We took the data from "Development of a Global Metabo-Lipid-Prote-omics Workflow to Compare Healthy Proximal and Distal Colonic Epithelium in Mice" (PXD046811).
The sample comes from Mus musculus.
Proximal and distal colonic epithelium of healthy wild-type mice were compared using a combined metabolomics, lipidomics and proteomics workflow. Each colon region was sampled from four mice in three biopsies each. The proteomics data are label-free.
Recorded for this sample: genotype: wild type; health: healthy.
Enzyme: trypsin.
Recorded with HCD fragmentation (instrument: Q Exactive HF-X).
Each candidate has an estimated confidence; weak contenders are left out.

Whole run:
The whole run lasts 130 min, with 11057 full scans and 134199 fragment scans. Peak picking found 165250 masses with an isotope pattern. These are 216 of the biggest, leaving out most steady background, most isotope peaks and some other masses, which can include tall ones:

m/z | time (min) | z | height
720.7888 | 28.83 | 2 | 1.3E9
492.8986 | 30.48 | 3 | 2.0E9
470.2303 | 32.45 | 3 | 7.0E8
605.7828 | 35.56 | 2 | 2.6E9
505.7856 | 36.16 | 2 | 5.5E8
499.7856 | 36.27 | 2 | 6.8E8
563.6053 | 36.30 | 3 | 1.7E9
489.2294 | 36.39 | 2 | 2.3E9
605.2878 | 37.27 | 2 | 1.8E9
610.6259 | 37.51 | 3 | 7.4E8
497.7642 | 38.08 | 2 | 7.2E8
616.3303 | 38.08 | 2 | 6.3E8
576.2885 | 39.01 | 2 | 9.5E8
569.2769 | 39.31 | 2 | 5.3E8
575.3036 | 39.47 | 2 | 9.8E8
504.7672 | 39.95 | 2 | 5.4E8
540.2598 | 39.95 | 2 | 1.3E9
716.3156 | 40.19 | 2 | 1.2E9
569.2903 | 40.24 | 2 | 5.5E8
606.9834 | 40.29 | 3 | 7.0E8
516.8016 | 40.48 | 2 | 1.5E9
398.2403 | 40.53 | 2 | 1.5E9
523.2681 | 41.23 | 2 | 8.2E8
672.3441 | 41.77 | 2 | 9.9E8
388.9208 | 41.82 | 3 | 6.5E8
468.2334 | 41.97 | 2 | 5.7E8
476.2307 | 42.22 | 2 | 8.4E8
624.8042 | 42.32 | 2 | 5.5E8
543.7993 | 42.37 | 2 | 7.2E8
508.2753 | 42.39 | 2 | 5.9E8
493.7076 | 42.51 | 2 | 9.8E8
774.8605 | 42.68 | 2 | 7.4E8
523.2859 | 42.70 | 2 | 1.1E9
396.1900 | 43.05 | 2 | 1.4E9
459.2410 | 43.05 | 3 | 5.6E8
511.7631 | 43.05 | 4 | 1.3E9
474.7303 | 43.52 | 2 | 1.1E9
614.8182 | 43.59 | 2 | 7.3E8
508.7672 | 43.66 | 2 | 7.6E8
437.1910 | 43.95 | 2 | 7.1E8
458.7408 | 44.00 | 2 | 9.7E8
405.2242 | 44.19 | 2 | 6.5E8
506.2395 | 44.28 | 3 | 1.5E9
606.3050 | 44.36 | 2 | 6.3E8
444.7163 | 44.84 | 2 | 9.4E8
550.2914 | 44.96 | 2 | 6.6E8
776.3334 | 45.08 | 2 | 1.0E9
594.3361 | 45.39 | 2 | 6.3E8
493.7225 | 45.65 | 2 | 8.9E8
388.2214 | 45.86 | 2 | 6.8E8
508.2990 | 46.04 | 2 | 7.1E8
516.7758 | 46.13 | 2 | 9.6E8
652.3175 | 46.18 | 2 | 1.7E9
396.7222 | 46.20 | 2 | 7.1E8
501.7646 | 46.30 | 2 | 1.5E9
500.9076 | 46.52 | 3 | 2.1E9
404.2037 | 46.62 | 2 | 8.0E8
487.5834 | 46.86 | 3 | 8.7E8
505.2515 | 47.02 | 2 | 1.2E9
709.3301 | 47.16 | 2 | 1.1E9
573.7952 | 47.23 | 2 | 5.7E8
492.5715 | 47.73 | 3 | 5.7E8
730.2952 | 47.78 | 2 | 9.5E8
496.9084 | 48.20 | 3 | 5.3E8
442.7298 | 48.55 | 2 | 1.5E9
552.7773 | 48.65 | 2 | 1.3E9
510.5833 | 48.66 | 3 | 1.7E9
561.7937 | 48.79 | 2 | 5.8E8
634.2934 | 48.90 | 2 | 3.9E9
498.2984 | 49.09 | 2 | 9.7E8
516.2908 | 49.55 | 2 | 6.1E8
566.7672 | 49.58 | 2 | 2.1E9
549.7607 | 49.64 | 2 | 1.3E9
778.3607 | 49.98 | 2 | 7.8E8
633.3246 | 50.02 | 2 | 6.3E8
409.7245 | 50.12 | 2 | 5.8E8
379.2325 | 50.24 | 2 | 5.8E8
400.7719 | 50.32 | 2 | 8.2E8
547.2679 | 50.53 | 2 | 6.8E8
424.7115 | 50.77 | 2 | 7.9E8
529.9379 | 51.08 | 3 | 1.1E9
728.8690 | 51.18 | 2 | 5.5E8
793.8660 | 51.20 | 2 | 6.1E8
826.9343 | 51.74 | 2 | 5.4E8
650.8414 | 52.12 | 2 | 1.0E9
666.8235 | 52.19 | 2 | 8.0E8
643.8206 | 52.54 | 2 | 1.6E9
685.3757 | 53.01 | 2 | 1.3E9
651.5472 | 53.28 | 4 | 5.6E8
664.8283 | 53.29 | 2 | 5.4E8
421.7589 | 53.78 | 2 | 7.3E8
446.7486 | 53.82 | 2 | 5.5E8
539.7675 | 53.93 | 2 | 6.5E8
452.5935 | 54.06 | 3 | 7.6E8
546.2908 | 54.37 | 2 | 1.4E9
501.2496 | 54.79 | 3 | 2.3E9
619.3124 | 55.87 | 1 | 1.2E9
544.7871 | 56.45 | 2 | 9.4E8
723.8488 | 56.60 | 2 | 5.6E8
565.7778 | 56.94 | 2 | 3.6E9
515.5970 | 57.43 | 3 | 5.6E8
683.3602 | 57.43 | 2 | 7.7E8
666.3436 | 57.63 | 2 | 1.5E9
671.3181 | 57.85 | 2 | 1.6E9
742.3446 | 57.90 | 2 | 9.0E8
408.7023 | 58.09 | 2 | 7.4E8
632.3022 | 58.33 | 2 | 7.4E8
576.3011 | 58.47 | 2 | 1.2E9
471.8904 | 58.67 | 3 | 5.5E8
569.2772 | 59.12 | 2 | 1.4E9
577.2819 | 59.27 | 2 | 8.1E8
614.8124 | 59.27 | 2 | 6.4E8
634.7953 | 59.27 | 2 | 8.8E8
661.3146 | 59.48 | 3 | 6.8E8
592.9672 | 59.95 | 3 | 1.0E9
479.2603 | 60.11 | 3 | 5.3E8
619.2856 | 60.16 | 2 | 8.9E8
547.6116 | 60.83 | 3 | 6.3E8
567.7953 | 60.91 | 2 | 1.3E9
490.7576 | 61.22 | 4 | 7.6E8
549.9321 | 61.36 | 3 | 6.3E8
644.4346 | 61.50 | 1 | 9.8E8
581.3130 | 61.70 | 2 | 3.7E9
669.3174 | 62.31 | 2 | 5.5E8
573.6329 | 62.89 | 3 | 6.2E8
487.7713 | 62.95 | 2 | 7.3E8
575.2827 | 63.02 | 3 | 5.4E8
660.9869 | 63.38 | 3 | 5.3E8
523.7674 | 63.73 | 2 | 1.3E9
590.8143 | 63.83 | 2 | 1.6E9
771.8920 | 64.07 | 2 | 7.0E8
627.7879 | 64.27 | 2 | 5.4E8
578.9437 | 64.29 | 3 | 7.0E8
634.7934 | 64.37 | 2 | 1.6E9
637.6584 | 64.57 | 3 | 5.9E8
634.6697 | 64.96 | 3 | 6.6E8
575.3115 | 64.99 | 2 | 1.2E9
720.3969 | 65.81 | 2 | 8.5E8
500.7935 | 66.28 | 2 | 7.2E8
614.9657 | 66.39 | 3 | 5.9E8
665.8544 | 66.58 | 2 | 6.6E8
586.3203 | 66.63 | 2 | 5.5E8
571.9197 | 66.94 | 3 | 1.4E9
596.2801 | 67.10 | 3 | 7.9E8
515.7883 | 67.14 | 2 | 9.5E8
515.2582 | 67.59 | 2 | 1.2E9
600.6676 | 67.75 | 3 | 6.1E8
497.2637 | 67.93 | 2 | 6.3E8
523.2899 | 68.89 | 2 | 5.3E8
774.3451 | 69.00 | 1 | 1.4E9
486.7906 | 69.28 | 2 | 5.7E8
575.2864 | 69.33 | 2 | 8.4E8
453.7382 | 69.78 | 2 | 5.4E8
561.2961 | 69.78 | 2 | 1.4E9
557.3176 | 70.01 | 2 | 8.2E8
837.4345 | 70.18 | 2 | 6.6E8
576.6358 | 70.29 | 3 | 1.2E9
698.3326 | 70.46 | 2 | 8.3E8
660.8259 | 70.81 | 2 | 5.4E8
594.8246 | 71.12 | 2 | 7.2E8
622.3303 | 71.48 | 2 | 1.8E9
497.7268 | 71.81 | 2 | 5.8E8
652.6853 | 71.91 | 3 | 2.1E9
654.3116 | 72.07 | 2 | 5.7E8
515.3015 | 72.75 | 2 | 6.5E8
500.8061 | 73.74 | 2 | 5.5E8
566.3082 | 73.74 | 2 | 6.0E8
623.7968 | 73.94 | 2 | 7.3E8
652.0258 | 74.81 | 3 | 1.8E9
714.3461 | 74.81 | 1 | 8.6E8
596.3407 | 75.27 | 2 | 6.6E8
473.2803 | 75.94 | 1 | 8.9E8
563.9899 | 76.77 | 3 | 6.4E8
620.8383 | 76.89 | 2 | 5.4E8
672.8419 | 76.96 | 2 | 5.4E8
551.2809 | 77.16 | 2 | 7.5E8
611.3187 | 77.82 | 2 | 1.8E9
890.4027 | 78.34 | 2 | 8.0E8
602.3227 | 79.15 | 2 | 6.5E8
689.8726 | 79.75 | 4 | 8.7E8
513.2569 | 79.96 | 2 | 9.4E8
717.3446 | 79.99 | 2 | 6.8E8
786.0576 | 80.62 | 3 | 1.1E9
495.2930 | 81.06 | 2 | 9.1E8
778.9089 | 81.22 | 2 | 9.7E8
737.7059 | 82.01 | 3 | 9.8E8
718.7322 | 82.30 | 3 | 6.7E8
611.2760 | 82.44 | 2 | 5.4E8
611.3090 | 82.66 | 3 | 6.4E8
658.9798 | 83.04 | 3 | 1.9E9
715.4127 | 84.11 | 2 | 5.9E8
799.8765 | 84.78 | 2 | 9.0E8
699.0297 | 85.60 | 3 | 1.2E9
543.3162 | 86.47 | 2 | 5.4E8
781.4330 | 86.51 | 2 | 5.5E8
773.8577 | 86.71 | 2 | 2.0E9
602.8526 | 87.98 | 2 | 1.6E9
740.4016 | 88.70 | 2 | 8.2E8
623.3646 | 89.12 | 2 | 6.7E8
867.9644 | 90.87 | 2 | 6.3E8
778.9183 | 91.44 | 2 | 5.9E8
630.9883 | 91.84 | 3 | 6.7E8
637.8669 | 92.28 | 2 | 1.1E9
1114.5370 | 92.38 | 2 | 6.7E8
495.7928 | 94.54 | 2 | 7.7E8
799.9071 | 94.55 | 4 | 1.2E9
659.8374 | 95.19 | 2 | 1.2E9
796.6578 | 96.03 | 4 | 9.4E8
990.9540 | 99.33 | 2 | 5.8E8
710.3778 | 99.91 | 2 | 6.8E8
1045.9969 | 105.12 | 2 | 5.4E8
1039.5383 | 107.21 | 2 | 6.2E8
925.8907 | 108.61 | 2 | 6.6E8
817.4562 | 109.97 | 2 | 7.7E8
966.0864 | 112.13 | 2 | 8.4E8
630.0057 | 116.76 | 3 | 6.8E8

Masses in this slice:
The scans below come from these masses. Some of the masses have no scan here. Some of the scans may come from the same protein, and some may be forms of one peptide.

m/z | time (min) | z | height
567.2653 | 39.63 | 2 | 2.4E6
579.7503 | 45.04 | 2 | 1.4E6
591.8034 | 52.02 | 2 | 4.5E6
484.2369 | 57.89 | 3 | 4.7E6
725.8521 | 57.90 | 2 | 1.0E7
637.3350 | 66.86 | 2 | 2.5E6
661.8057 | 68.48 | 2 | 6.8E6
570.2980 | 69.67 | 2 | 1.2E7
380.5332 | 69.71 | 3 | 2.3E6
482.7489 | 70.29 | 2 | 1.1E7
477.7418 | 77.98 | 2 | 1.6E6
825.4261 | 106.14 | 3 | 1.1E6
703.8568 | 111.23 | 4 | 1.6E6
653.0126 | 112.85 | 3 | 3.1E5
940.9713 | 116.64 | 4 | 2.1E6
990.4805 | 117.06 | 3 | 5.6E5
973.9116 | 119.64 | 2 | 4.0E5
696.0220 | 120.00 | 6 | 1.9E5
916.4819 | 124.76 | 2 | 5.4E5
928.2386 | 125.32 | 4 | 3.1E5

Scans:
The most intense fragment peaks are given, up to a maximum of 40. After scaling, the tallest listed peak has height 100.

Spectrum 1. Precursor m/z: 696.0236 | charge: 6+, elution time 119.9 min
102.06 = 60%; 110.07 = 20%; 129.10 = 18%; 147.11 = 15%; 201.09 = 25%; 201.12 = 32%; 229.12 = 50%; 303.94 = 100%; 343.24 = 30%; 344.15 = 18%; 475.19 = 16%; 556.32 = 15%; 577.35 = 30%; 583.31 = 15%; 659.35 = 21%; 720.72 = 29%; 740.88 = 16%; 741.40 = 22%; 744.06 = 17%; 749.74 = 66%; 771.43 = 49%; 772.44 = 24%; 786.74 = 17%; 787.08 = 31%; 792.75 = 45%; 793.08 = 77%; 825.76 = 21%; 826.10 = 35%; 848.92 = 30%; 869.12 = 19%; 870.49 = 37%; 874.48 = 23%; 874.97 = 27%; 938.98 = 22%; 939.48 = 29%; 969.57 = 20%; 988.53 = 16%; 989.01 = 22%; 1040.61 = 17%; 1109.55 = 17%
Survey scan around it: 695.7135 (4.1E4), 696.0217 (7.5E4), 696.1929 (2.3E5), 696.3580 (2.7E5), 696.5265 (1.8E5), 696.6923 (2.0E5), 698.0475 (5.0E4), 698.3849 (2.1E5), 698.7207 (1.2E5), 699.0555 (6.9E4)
Peak labels: 147.11: y1 | 343.24: y3 | 577.35: y5 | 771.43: y7 | 870.49: y8 | 969.57: y9 | 1040.61: y10 | 556.32: y11++ | 741.40: y15++ | 874.48: y17++ | 583.31: y17+++ | 938.98: y18++ | 988.53: y19++ | 659.35: y19+++ | 720.72: y21+++ | 749.74: y22+++ | 792.75: y23+++ | 825.76: y24+++ | 229.12: b2 | 344.15: b3 | 475.19: b4 | 848.92: b16++ | 129.10: y1-H2O | 201.12: a2 | 201.09: int(AE) | 102.06: E immonium | 110.07: H immonium | 793.08: y23+++ iso1 | 826.10: y24+++ iso1 | 939.48: y18++ iso1
Possible peptides:
1. IDDMLNVSGHLLSTAEVESALVEHEAVAEAAVVGHPHPVK: 0.90

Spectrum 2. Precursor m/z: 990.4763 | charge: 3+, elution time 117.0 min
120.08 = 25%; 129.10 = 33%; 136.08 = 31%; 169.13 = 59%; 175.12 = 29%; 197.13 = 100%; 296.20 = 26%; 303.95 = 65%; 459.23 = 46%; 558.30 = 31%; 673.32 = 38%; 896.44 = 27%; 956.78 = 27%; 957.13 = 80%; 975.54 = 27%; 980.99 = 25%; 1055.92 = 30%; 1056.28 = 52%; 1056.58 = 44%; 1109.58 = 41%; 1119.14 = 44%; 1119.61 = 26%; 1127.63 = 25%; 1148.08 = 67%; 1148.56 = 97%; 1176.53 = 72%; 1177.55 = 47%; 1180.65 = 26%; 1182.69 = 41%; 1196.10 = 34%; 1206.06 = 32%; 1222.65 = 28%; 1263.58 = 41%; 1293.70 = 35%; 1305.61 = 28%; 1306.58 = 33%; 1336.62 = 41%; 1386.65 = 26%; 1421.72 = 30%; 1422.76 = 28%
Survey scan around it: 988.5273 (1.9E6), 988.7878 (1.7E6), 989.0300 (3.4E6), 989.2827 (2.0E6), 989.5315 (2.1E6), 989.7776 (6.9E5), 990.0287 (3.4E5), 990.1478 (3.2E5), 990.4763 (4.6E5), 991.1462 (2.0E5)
Peak labels: 175.12: y1 | 1305.61: y12 | 1148.08: y21++ | 1336.62: y24++ | 197.13: b2 | 296.20: b3 | 558.30: b5 | 673.32: b6 | 896.44: b16++ | 169.13: a2 | 120.08: F immonium
Possible peptides:
1. VPVFDDPAEDLLTHLEPTC(cam)AAMEAAVR selected as M+2: 0.85
2. something unlisted: 0.15

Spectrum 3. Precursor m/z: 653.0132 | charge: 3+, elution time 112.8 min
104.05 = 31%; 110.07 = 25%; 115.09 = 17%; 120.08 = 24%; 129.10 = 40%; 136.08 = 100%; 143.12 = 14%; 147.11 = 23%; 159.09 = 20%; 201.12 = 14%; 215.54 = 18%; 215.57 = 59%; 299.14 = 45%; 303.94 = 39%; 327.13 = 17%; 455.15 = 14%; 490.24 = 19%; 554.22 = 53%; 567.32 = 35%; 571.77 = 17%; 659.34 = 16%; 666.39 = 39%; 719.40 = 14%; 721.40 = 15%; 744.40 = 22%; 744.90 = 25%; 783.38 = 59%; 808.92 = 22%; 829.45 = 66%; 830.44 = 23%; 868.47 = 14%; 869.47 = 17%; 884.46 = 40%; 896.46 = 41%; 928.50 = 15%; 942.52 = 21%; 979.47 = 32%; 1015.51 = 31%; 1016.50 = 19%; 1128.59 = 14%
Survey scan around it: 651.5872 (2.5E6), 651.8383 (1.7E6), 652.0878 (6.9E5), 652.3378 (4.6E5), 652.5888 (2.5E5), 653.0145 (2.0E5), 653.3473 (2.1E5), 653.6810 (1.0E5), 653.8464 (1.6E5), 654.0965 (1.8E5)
Peak labels: 147.11: y1 | 567.32: y5 | 666.39: y6 | 829.45: y7 | 942.52: y8 | 721.40: b8 | 884.46: b9 | 1015.51: b10 | 1128.59: b11 | 129.10: a2 | 104.05: M immonium | 110.07: H immonium | 120.08: F immonium | 136.08: Y immonium
Possible peptides:
1. GVVHTIGGYMLYVATTFK: 0.90

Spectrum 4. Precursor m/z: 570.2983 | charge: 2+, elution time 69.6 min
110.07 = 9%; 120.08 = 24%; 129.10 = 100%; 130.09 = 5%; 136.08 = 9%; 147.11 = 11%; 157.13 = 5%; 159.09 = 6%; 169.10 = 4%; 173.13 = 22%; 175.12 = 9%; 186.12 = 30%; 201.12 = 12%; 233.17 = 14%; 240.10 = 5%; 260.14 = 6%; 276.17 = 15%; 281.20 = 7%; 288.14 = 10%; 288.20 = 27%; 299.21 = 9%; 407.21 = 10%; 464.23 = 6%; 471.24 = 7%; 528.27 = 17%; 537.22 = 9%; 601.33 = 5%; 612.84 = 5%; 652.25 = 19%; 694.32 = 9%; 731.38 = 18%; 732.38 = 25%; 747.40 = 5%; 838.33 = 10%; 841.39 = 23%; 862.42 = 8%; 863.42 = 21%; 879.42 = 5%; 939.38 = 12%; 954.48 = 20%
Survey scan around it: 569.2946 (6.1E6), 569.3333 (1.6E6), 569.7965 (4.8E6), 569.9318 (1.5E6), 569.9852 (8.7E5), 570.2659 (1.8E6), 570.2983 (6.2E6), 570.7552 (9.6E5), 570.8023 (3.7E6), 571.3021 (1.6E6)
Peak labels: 147.11: y1 | 464.23: y3 | 694.32: y5 | 841.39: y6 | 954.48: y7 | 186.12: b2 | 299.21: b3 | 129.10: y1-H2O | 130.09: y1-NH3 | 260.14: y2-H2O | 288.14: y4-H2O++ | 169.10: b2-NH3 | 281.20: b3-H2O | 120.08: F immonium | 159.09: W immonium
Possible peptides:
1. GKIFTEWMK: 0.99

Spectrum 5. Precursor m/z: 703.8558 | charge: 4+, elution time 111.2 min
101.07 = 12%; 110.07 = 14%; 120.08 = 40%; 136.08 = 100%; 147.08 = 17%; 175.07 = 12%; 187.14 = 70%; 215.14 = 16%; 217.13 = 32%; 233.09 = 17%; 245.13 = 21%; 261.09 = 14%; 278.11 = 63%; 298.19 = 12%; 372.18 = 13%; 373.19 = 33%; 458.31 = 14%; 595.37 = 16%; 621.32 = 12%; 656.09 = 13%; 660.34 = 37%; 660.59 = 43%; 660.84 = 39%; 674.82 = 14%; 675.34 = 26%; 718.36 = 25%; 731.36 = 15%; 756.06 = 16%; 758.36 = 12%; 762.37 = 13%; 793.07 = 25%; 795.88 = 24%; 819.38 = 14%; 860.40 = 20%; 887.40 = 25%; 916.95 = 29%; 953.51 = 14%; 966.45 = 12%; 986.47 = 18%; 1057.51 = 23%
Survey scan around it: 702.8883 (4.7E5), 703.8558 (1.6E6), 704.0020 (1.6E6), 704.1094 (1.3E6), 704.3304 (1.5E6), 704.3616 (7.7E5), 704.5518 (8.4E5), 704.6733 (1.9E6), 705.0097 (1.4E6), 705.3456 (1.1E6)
Peak labels: 458.31: y4 | 595.37: y5 | 298.19: y5++ | 953.51: y9 | 621.32: y17+++ | 718.36: y20+++ | 756.06: y21+++ | 175.07: b2 | 660.34: b6 | 147.08: a2 | 373.19: int(PFQ) | 101.07: Q immonium | 110.07: H immonium | 120.08: F immonium
Possible peptides:
1. SSPFQLFGSPHGEDLLFTDAAHGLLR: 0.90
Likely also present: YNLEELYQAVENLC(cam)SHK [z=3] - 278.11: b2 | 758.36: y6 | 762.37: b6 | 986.47: y8 | 1057.51: y9

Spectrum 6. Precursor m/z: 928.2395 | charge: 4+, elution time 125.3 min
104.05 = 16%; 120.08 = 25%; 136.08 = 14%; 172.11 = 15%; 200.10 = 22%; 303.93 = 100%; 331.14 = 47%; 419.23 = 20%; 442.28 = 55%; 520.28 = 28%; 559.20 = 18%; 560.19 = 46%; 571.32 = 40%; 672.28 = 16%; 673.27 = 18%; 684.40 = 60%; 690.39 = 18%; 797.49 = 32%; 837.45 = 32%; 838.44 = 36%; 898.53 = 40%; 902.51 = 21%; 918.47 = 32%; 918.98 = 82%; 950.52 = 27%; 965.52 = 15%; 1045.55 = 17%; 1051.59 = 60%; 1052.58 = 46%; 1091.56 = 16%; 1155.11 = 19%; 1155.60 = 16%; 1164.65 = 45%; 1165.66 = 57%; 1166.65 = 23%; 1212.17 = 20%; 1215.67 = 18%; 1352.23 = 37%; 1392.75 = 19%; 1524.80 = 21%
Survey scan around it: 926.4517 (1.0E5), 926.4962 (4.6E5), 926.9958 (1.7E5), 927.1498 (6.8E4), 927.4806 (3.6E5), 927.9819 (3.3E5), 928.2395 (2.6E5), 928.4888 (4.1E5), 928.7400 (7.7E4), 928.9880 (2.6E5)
Peak labels: 442.28: y4 | 571.32: y5 | 684.40: y6 | 797.49: y7 | 898.53: y8 | 1215.67: y11 | 1155.11: y19++ | 1352.23: y23++ | 673.27: b6-NH3 | 120.08: F immonium | 136.08: Y immonium
Possible peptides:
1. IGDQEFDSLPALLEFYKIHYLDTTTLIEPVAR selected as M+2: 0.90

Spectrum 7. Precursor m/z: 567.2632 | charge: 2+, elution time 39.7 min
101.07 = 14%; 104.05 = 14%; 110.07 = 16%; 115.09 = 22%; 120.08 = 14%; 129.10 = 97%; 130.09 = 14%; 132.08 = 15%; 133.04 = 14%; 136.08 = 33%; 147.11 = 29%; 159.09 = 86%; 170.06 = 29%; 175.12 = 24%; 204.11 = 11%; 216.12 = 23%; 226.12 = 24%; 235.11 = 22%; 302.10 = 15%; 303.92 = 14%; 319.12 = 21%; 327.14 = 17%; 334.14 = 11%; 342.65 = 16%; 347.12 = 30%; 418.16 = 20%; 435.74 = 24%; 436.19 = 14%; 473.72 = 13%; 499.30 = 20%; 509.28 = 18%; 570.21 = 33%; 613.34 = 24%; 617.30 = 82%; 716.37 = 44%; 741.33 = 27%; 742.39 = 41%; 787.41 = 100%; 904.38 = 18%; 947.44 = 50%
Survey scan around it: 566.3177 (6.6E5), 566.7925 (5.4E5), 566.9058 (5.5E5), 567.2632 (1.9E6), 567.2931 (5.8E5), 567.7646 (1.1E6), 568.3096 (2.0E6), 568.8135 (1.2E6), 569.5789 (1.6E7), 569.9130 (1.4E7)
Peak labels: 175.12: y1 | 617.30: y5 | 716.37: y6 | 787.41: y7 | 947.44: y8 | 347.12: b2 | 418.16: b3 | 319.12: a2 | 101.07: Q immonium | 133.04: C(cam) immonium | 159.09: W immonium
Possible peptides:
1. WC(cam)AVGQQER: 0.99
Likely also present: C(cam)GHSQPQYGTFC(cam)EK [z=3] - 147.11: y1 | 436.19: y3 | 570.21: b5 | 741.33: y6 | 904.38: y7

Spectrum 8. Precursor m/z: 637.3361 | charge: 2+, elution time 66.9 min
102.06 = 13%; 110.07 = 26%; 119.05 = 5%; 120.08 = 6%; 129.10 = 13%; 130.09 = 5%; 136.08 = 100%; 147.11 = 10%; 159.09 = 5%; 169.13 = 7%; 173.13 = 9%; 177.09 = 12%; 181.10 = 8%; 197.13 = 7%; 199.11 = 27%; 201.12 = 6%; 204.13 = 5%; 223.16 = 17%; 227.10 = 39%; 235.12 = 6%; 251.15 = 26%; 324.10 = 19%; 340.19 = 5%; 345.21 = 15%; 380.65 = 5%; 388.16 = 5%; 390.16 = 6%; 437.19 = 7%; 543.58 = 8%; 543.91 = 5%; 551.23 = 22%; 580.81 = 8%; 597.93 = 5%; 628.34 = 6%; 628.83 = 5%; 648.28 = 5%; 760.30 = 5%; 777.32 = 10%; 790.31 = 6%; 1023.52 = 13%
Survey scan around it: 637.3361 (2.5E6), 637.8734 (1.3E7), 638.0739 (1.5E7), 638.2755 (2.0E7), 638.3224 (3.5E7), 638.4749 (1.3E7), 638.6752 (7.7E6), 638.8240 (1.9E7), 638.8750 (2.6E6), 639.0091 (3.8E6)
Peak labels: 147.11: y1 | 345.21: y3 | 1023.52: y9 | 251.15: b2 | 129.10: y1-H2O | 130.09: y1-NH3 | 223.16: a2 | 628.34: p-H2O++ | 628.83: p-NH3++ | 102.06: E immonium | 110.07: H immonium | 120.08: F immonium
Possible peptides:
1. HLTVFEAMPTK: 0.90

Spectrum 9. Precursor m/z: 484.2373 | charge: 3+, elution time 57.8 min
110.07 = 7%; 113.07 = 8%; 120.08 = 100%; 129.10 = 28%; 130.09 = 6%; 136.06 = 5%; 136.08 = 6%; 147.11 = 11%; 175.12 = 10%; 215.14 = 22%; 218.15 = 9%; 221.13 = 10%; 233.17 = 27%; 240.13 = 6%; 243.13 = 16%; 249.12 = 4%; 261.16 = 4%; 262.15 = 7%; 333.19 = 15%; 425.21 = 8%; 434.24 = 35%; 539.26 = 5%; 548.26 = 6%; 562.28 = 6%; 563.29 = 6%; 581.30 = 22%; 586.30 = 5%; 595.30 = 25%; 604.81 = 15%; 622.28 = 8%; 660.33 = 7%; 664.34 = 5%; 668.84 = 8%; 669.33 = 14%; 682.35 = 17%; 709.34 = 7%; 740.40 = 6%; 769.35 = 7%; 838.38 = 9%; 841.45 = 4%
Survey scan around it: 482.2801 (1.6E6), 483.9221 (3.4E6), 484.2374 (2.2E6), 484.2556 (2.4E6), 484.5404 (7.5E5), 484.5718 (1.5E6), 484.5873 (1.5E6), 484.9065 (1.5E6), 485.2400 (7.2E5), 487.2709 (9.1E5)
Peak labels: 175.12: y1 | 262.15: y2 | 333.19: y3 | 434.24: y4 | 581.30: y5 | 682.35: y6 | 622.28: b5 | 769.35: b6 | 563.29: y5-H2O | 664.34: y6-H2O | 240.13: b2-NH3 | 221.13: int(FT-CO) | 249.12: int(FT) | 120.08: F immonium | 136.08: Y immonium
Possible peptides:
1. KQYDSFTFTASR: 0.99

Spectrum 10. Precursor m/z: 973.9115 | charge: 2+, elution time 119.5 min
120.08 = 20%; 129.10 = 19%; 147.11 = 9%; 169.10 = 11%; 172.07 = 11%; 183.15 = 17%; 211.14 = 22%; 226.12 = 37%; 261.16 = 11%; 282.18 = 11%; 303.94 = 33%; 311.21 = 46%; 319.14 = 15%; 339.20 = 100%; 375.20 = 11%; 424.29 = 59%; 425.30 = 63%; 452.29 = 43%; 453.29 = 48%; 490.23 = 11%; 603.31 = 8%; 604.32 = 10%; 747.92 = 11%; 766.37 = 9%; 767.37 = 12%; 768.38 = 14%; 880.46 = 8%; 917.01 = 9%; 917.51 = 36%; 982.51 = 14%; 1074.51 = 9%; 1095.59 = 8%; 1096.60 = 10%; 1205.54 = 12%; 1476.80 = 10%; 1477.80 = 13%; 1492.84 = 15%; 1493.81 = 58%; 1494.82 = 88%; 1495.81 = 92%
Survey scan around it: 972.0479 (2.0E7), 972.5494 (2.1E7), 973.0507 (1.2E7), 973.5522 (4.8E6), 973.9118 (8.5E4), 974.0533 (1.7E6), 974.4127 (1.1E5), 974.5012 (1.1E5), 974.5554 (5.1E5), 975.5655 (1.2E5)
Peak labels: 147.11: y1 | 1205.54: y10 | 172.07: b2 | 319.14: b3 | 129.10: y1-H2O | 120.08: F immonium
Possible peptides:
1. NGFEYMMFQMFESSAK: 0.90

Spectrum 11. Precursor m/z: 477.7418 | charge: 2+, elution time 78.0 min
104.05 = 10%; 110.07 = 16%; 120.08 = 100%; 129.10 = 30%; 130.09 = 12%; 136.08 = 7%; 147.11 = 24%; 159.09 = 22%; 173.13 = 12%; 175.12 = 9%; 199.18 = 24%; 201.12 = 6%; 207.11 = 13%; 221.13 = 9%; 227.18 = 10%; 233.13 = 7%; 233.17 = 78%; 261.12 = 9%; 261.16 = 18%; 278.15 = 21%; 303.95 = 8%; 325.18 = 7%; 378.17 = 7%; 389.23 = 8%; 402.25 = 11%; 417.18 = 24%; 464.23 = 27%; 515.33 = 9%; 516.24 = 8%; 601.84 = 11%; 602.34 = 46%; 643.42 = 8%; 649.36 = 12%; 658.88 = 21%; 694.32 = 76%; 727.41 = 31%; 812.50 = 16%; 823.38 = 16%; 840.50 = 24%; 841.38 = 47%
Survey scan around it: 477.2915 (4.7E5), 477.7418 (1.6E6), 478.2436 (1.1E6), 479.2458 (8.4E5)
Against scan 4, the neutral mass is about 185.11 Da lighter. Recurring here: scan 4's y1, y3 and y5.
Peak labels: 147.11: y1 | 278.15: y2 | 464.23: y3 | 694.32: y5 | 261.16: b2 | 129.10: y1-H2O | 130.09: y1-NH3 | 261.12: y2-NH3 | 823.38: y6-H2O | 233.17: a2 | 378.17: int(FTE) | 417.18: int(TEW) | 104.05: M immonium | 120.08: F immonium | 159.09: W immonium
Possible peptides:
1. IFTEWMK: 0.99

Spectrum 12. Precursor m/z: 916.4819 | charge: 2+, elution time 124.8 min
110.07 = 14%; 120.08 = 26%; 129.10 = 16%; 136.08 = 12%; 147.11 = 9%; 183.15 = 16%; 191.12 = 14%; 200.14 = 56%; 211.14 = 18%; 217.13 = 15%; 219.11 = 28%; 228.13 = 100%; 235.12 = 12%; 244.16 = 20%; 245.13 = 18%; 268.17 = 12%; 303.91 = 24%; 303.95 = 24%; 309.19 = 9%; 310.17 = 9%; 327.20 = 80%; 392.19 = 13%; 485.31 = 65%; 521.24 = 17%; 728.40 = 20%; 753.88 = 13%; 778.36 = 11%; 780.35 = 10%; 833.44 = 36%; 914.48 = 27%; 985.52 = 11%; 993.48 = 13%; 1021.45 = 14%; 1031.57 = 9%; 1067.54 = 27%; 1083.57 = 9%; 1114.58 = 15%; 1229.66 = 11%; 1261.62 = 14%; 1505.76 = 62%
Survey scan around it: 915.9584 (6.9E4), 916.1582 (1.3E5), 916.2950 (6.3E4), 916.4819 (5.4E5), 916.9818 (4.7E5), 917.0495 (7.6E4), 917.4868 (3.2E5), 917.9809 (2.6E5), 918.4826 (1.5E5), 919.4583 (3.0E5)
Peak labels: 147.11: y1 | 485.31: y4 | 728.40: y6 | 914.48: y7 | 985.52: y8 | 1114.58: y9 | 1261.62: y10 | 1505.76: y12 | 228.13: b2 | 327.20: b3 | 129.10: y1-H2O | 309.19: b3-H2O | 310.17: b3-NH3 | 200.14: a2 | 183.15: int(PI-CO) | 211.14: int(PI) | 217.13: int(PF-CO) | 245.13: int(PF) | 392.19: int(PFF) | 521.24: int(PFFE) | 778.36: int(PFFEAW) | 120.08: F immonium
Possible peptides:
1. NLVPFFEAWGWPIQK: 0.99

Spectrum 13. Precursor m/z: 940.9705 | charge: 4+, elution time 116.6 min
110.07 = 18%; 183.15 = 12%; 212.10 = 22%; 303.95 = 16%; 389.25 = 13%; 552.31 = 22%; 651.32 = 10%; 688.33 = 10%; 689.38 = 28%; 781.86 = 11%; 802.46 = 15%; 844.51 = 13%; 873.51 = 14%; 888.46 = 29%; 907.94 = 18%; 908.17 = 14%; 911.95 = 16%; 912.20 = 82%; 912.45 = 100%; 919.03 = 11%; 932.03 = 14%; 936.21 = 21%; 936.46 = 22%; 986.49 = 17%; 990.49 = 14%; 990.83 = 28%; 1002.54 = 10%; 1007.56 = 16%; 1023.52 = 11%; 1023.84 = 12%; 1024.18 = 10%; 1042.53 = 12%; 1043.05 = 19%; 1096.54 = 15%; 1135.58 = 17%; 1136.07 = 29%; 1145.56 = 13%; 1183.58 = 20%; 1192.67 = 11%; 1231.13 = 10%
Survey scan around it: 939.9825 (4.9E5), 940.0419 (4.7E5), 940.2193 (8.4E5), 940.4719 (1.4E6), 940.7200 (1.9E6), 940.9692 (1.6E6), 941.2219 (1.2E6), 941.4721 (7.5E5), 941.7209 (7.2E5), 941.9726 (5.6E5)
Peak labels: 888.46: y8 | 651.32: y12++ | 1231.13: y22++ | 990.83: b26+++ | 1023.84: b27+++ | 936.46: p-H2O++++
Possible peptides:
1. MLQEDELRDAVLLVFANKQDMPNAMPVSELTDK: 0.60
2. something unlisted: 0.40

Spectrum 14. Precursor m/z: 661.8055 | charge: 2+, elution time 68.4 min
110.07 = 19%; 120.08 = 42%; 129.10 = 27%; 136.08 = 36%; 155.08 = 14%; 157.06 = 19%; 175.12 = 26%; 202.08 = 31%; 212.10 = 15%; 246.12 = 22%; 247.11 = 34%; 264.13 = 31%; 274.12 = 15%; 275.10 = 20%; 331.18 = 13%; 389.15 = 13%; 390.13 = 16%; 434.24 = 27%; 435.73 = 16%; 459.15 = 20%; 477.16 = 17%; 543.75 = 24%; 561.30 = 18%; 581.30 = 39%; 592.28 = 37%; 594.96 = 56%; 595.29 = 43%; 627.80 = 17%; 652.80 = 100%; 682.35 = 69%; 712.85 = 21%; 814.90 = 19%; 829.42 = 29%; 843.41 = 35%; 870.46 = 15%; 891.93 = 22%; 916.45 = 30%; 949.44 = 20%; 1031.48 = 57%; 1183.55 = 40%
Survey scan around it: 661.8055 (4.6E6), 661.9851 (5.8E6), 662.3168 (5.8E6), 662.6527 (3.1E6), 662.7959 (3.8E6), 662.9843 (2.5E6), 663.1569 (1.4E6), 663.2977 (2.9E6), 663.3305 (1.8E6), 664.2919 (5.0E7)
Relative to scan 9, the neutral mass is about 128.09 Da lighter. The peaks in common include that scan's y1, y4, y5 and y6.
Peak labels: 175.12: y1 | 434.24: y4 | 581.30: y5 | 682.35: y6 | 829.42: y7 | 916.45: y8 | 1031.48: y9 | 274.12: b2-H2O | 275.10: b2-NH3 | 389.15: b3-H2O | 390.13: b3-NH3 | 477.16: b4-NH3 | 264.13: a2 | 652.80: p-H2O++ | 120.08: F immonium | 136.08: Y immonium
Possible peptides:
1. QYDSFTFTASR: 0.99

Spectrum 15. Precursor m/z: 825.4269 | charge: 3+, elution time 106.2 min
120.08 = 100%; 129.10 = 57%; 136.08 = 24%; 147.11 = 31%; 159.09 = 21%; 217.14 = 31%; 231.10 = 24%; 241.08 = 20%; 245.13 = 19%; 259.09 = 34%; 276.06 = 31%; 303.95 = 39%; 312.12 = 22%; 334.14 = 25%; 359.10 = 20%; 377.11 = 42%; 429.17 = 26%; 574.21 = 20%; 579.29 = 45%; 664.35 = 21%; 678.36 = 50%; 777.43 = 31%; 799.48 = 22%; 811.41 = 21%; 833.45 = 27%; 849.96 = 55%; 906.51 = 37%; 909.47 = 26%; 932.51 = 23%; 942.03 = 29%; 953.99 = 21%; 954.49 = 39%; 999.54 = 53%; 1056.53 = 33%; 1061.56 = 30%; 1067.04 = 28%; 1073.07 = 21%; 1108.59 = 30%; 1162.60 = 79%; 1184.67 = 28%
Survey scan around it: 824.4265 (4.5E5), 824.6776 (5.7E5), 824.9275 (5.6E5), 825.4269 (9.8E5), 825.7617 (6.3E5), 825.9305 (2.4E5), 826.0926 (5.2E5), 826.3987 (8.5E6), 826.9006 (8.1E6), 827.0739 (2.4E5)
Peak labels: 147.11: y1 | 799.48: y8 | 1184.67: y12 | 849.96: y16++ | 906.51: y17++ | 942.03: y18++ | 999.54: y19++ | 1073.07: y20++ | 1108.59: y21++ | 259.09: b2 | 129.10: y1-H2O | 241.08: b2-H2O | 312.12: b3-H2O | 574.21: b5-H2O | 231.10: a2 | 334.14: int(AFD) | 120.08: F immonium
Possible peptides:
1. EEAFDAIC(cam)QLIAGKEPANIGVTK: 0.90
Likely also present: C(cam)DTLTEVDLVDLMK [z=2] - 276.06: b2 | 377.11: b3 | 932.51: y8 | 1061.56: y9 | 1162.60: y10

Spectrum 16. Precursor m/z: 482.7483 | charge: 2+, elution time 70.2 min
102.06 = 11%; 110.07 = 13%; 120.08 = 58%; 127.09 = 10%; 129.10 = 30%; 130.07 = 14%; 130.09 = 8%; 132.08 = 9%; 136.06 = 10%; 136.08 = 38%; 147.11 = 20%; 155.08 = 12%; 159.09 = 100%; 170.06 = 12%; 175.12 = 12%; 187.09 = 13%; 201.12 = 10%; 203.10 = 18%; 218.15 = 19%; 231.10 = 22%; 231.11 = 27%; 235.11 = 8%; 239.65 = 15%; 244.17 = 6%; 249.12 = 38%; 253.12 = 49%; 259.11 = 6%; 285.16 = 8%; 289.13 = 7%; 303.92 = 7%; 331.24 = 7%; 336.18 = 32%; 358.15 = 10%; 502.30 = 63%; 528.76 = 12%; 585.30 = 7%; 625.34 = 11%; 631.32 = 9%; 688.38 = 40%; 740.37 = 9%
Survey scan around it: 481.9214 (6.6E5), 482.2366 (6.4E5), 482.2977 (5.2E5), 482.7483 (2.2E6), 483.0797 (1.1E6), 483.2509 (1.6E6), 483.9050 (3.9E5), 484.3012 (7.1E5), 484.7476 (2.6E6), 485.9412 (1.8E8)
Peak labels: 147.11: y1 | 218.15: y2 | 331.24: y3 | 502.30: y5 | 688.38: y6 | 129.10: y1-H2O | 130.09: y1-NH3 | 201.12: y2-NH3 | 336.18: y6-NH3++ | 259.11: b2-H2O | 102.06: a1 | 249.12: a2 | 285.16: int(GNI) | 358.15: int(WGN) | 120.08: F immonium | 159.09: W immonium
Possible peptides:
1. EFWGNIAK: 0.99

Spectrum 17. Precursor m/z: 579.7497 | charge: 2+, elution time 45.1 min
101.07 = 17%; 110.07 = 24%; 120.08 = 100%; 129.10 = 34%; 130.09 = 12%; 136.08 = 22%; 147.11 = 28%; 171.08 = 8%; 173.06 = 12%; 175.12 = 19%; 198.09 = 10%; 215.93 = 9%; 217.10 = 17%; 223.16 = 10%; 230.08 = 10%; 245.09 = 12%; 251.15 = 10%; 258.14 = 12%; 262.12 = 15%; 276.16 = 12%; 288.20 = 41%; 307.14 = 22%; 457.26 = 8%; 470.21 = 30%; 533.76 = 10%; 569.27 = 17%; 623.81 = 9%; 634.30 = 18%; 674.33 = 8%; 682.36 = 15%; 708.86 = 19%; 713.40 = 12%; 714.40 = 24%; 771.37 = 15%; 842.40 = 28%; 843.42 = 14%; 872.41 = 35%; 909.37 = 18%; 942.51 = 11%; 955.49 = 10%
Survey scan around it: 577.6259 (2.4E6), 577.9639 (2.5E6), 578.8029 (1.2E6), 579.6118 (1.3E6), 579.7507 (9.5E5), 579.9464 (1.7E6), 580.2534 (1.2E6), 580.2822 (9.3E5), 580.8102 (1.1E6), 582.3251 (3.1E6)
Peak labels: 147.11: y1 | 307.14: y2 | 470.21: y3 | 569.27: y4 | 682.36: y5 | 842.40: y6 | 173.06: b2 | 230.08: b3 | 129.10: y1-H2O | 130.09: y1-NH3 | 136.08: Y immonium
Possible peptides:
1. DGGSC(cam)LVYC(cam)K: 0.99

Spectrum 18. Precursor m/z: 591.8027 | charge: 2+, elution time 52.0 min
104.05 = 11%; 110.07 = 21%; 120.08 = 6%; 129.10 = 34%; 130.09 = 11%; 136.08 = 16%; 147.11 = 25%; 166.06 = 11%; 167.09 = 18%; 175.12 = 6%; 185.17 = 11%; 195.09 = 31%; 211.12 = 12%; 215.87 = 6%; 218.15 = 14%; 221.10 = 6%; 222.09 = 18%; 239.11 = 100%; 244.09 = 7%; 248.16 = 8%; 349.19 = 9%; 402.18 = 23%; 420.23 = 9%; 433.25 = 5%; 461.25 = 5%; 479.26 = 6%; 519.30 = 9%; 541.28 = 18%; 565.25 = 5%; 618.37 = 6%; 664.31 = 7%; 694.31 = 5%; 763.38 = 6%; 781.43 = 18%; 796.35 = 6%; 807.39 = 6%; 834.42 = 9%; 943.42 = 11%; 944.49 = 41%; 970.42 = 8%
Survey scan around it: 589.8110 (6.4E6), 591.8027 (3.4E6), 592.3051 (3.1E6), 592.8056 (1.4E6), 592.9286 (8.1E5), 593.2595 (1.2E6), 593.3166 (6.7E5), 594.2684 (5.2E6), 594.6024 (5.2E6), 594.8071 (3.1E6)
Peak labels: 147.11: y1 | 218.15: y2 | 349.19: y3 | 420.23: y4 | 519.30: y5 | 618.37: y6 | 781.43: y7 | 944.49: y8 | 541.28: y9++ | 239.11: b2 | 402.18: b3 | 565.25: b4 | 664.31: b5 | 763.38: b6 | 834.42: b7 | 129.10: y1-H2O | 130.09: y1-NH3 | 221.10: b2-H2O | 211.12: a2 | 433.25: int(YVVA) | 104.05: M immonium | 110.07: H immonium | 136.08: Y immonium
Possible peptides:
1. THYYVVAMAK: 0.99

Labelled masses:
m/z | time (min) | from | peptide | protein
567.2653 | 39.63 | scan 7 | WC(cam)AVGQQER | Inhca
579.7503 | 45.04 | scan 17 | DGGSC(cam)LVYC(cam)K | Dusp28
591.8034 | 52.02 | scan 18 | THYYVVAMAK | Inhca
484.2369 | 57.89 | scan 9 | KQYDSFTFTASR | Tmed7
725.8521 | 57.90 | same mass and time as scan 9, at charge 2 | KQYDSFTFTASR | Tmed7
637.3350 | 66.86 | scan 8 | HLTVFEAMPTK | Inhca
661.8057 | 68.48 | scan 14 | QYDSFTFTASR | Tmed7
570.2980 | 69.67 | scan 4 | GKIFTEWMK | Acss2
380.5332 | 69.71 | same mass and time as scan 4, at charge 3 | GKIFTEWMK | Acss2
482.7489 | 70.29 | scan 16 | EFWGNIAK | Acss2
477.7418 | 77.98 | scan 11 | IFTEWMK | Acss2
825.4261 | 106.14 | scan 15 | EEAFDAIC(cam)QLIAGKEPANIGVTK | Tppp3
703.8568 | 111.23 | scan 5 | SSPFQLFGSPHGEDLLFTDAAHGLLR | Inhca
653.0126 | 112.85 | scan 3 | GVVHTIGGYMLYVATTFK | Acss2
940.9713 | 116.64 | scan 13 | MLQEDELRDAVLLVFANKQDMPNAMPVSELTDK (uncertain) | Arf5, if the peptide is right
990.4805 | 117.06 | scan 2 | VPVFDDPAEDLLTHLEPTC(cam)AAMEAAVR selected as M+2 | Dusp28
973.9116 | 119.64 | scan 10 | NGFEYMMFQMFESSAK | Inhca
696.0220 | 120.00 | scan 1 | IDDMLNVSGHLLSTAEVESALVEHEAVAEAAVVGHPHPVK | Acss2
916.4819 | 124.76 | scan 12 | NLVPFFEAWGWPIQK | Tcaf2
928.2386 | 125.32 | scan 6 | IGDQEFDSLPALLEFYKIHYLDTTTLIEPVAR selected as M+2 | Crk

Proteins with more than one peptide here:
- Scans 1, 3, 4, 11 and 16: 5 peptides of Acetyl-coenzyme A synthetase, cytoplasmic (Acss2, Q9QXG4). These scans cover residues 60-67, 89-97, 325-342 and 568-607 of its 701 residues.
- Scans 2 and 17: 2 peptides of Dual specificity phosphatase 28 (Dusp28, Q8BTR5). These scans cover residues 60-96 of its 163 residues.
- Scans 5, 7, 8, 10 and 18: 5 peptides of Inhibitor of carbonic anhydrase (Inhca, Q9DBD0). These scans cover residues 112-121, 226-236, 298-323, 357-365 and 633-648 of its 700 residues.
- Scans 9 and 14: 2 peptides of Transmembrane emp24 domain-containing protein 7 (Tmed7, D3YZZ5). These scans cover residues 91-102 of its 224 residues.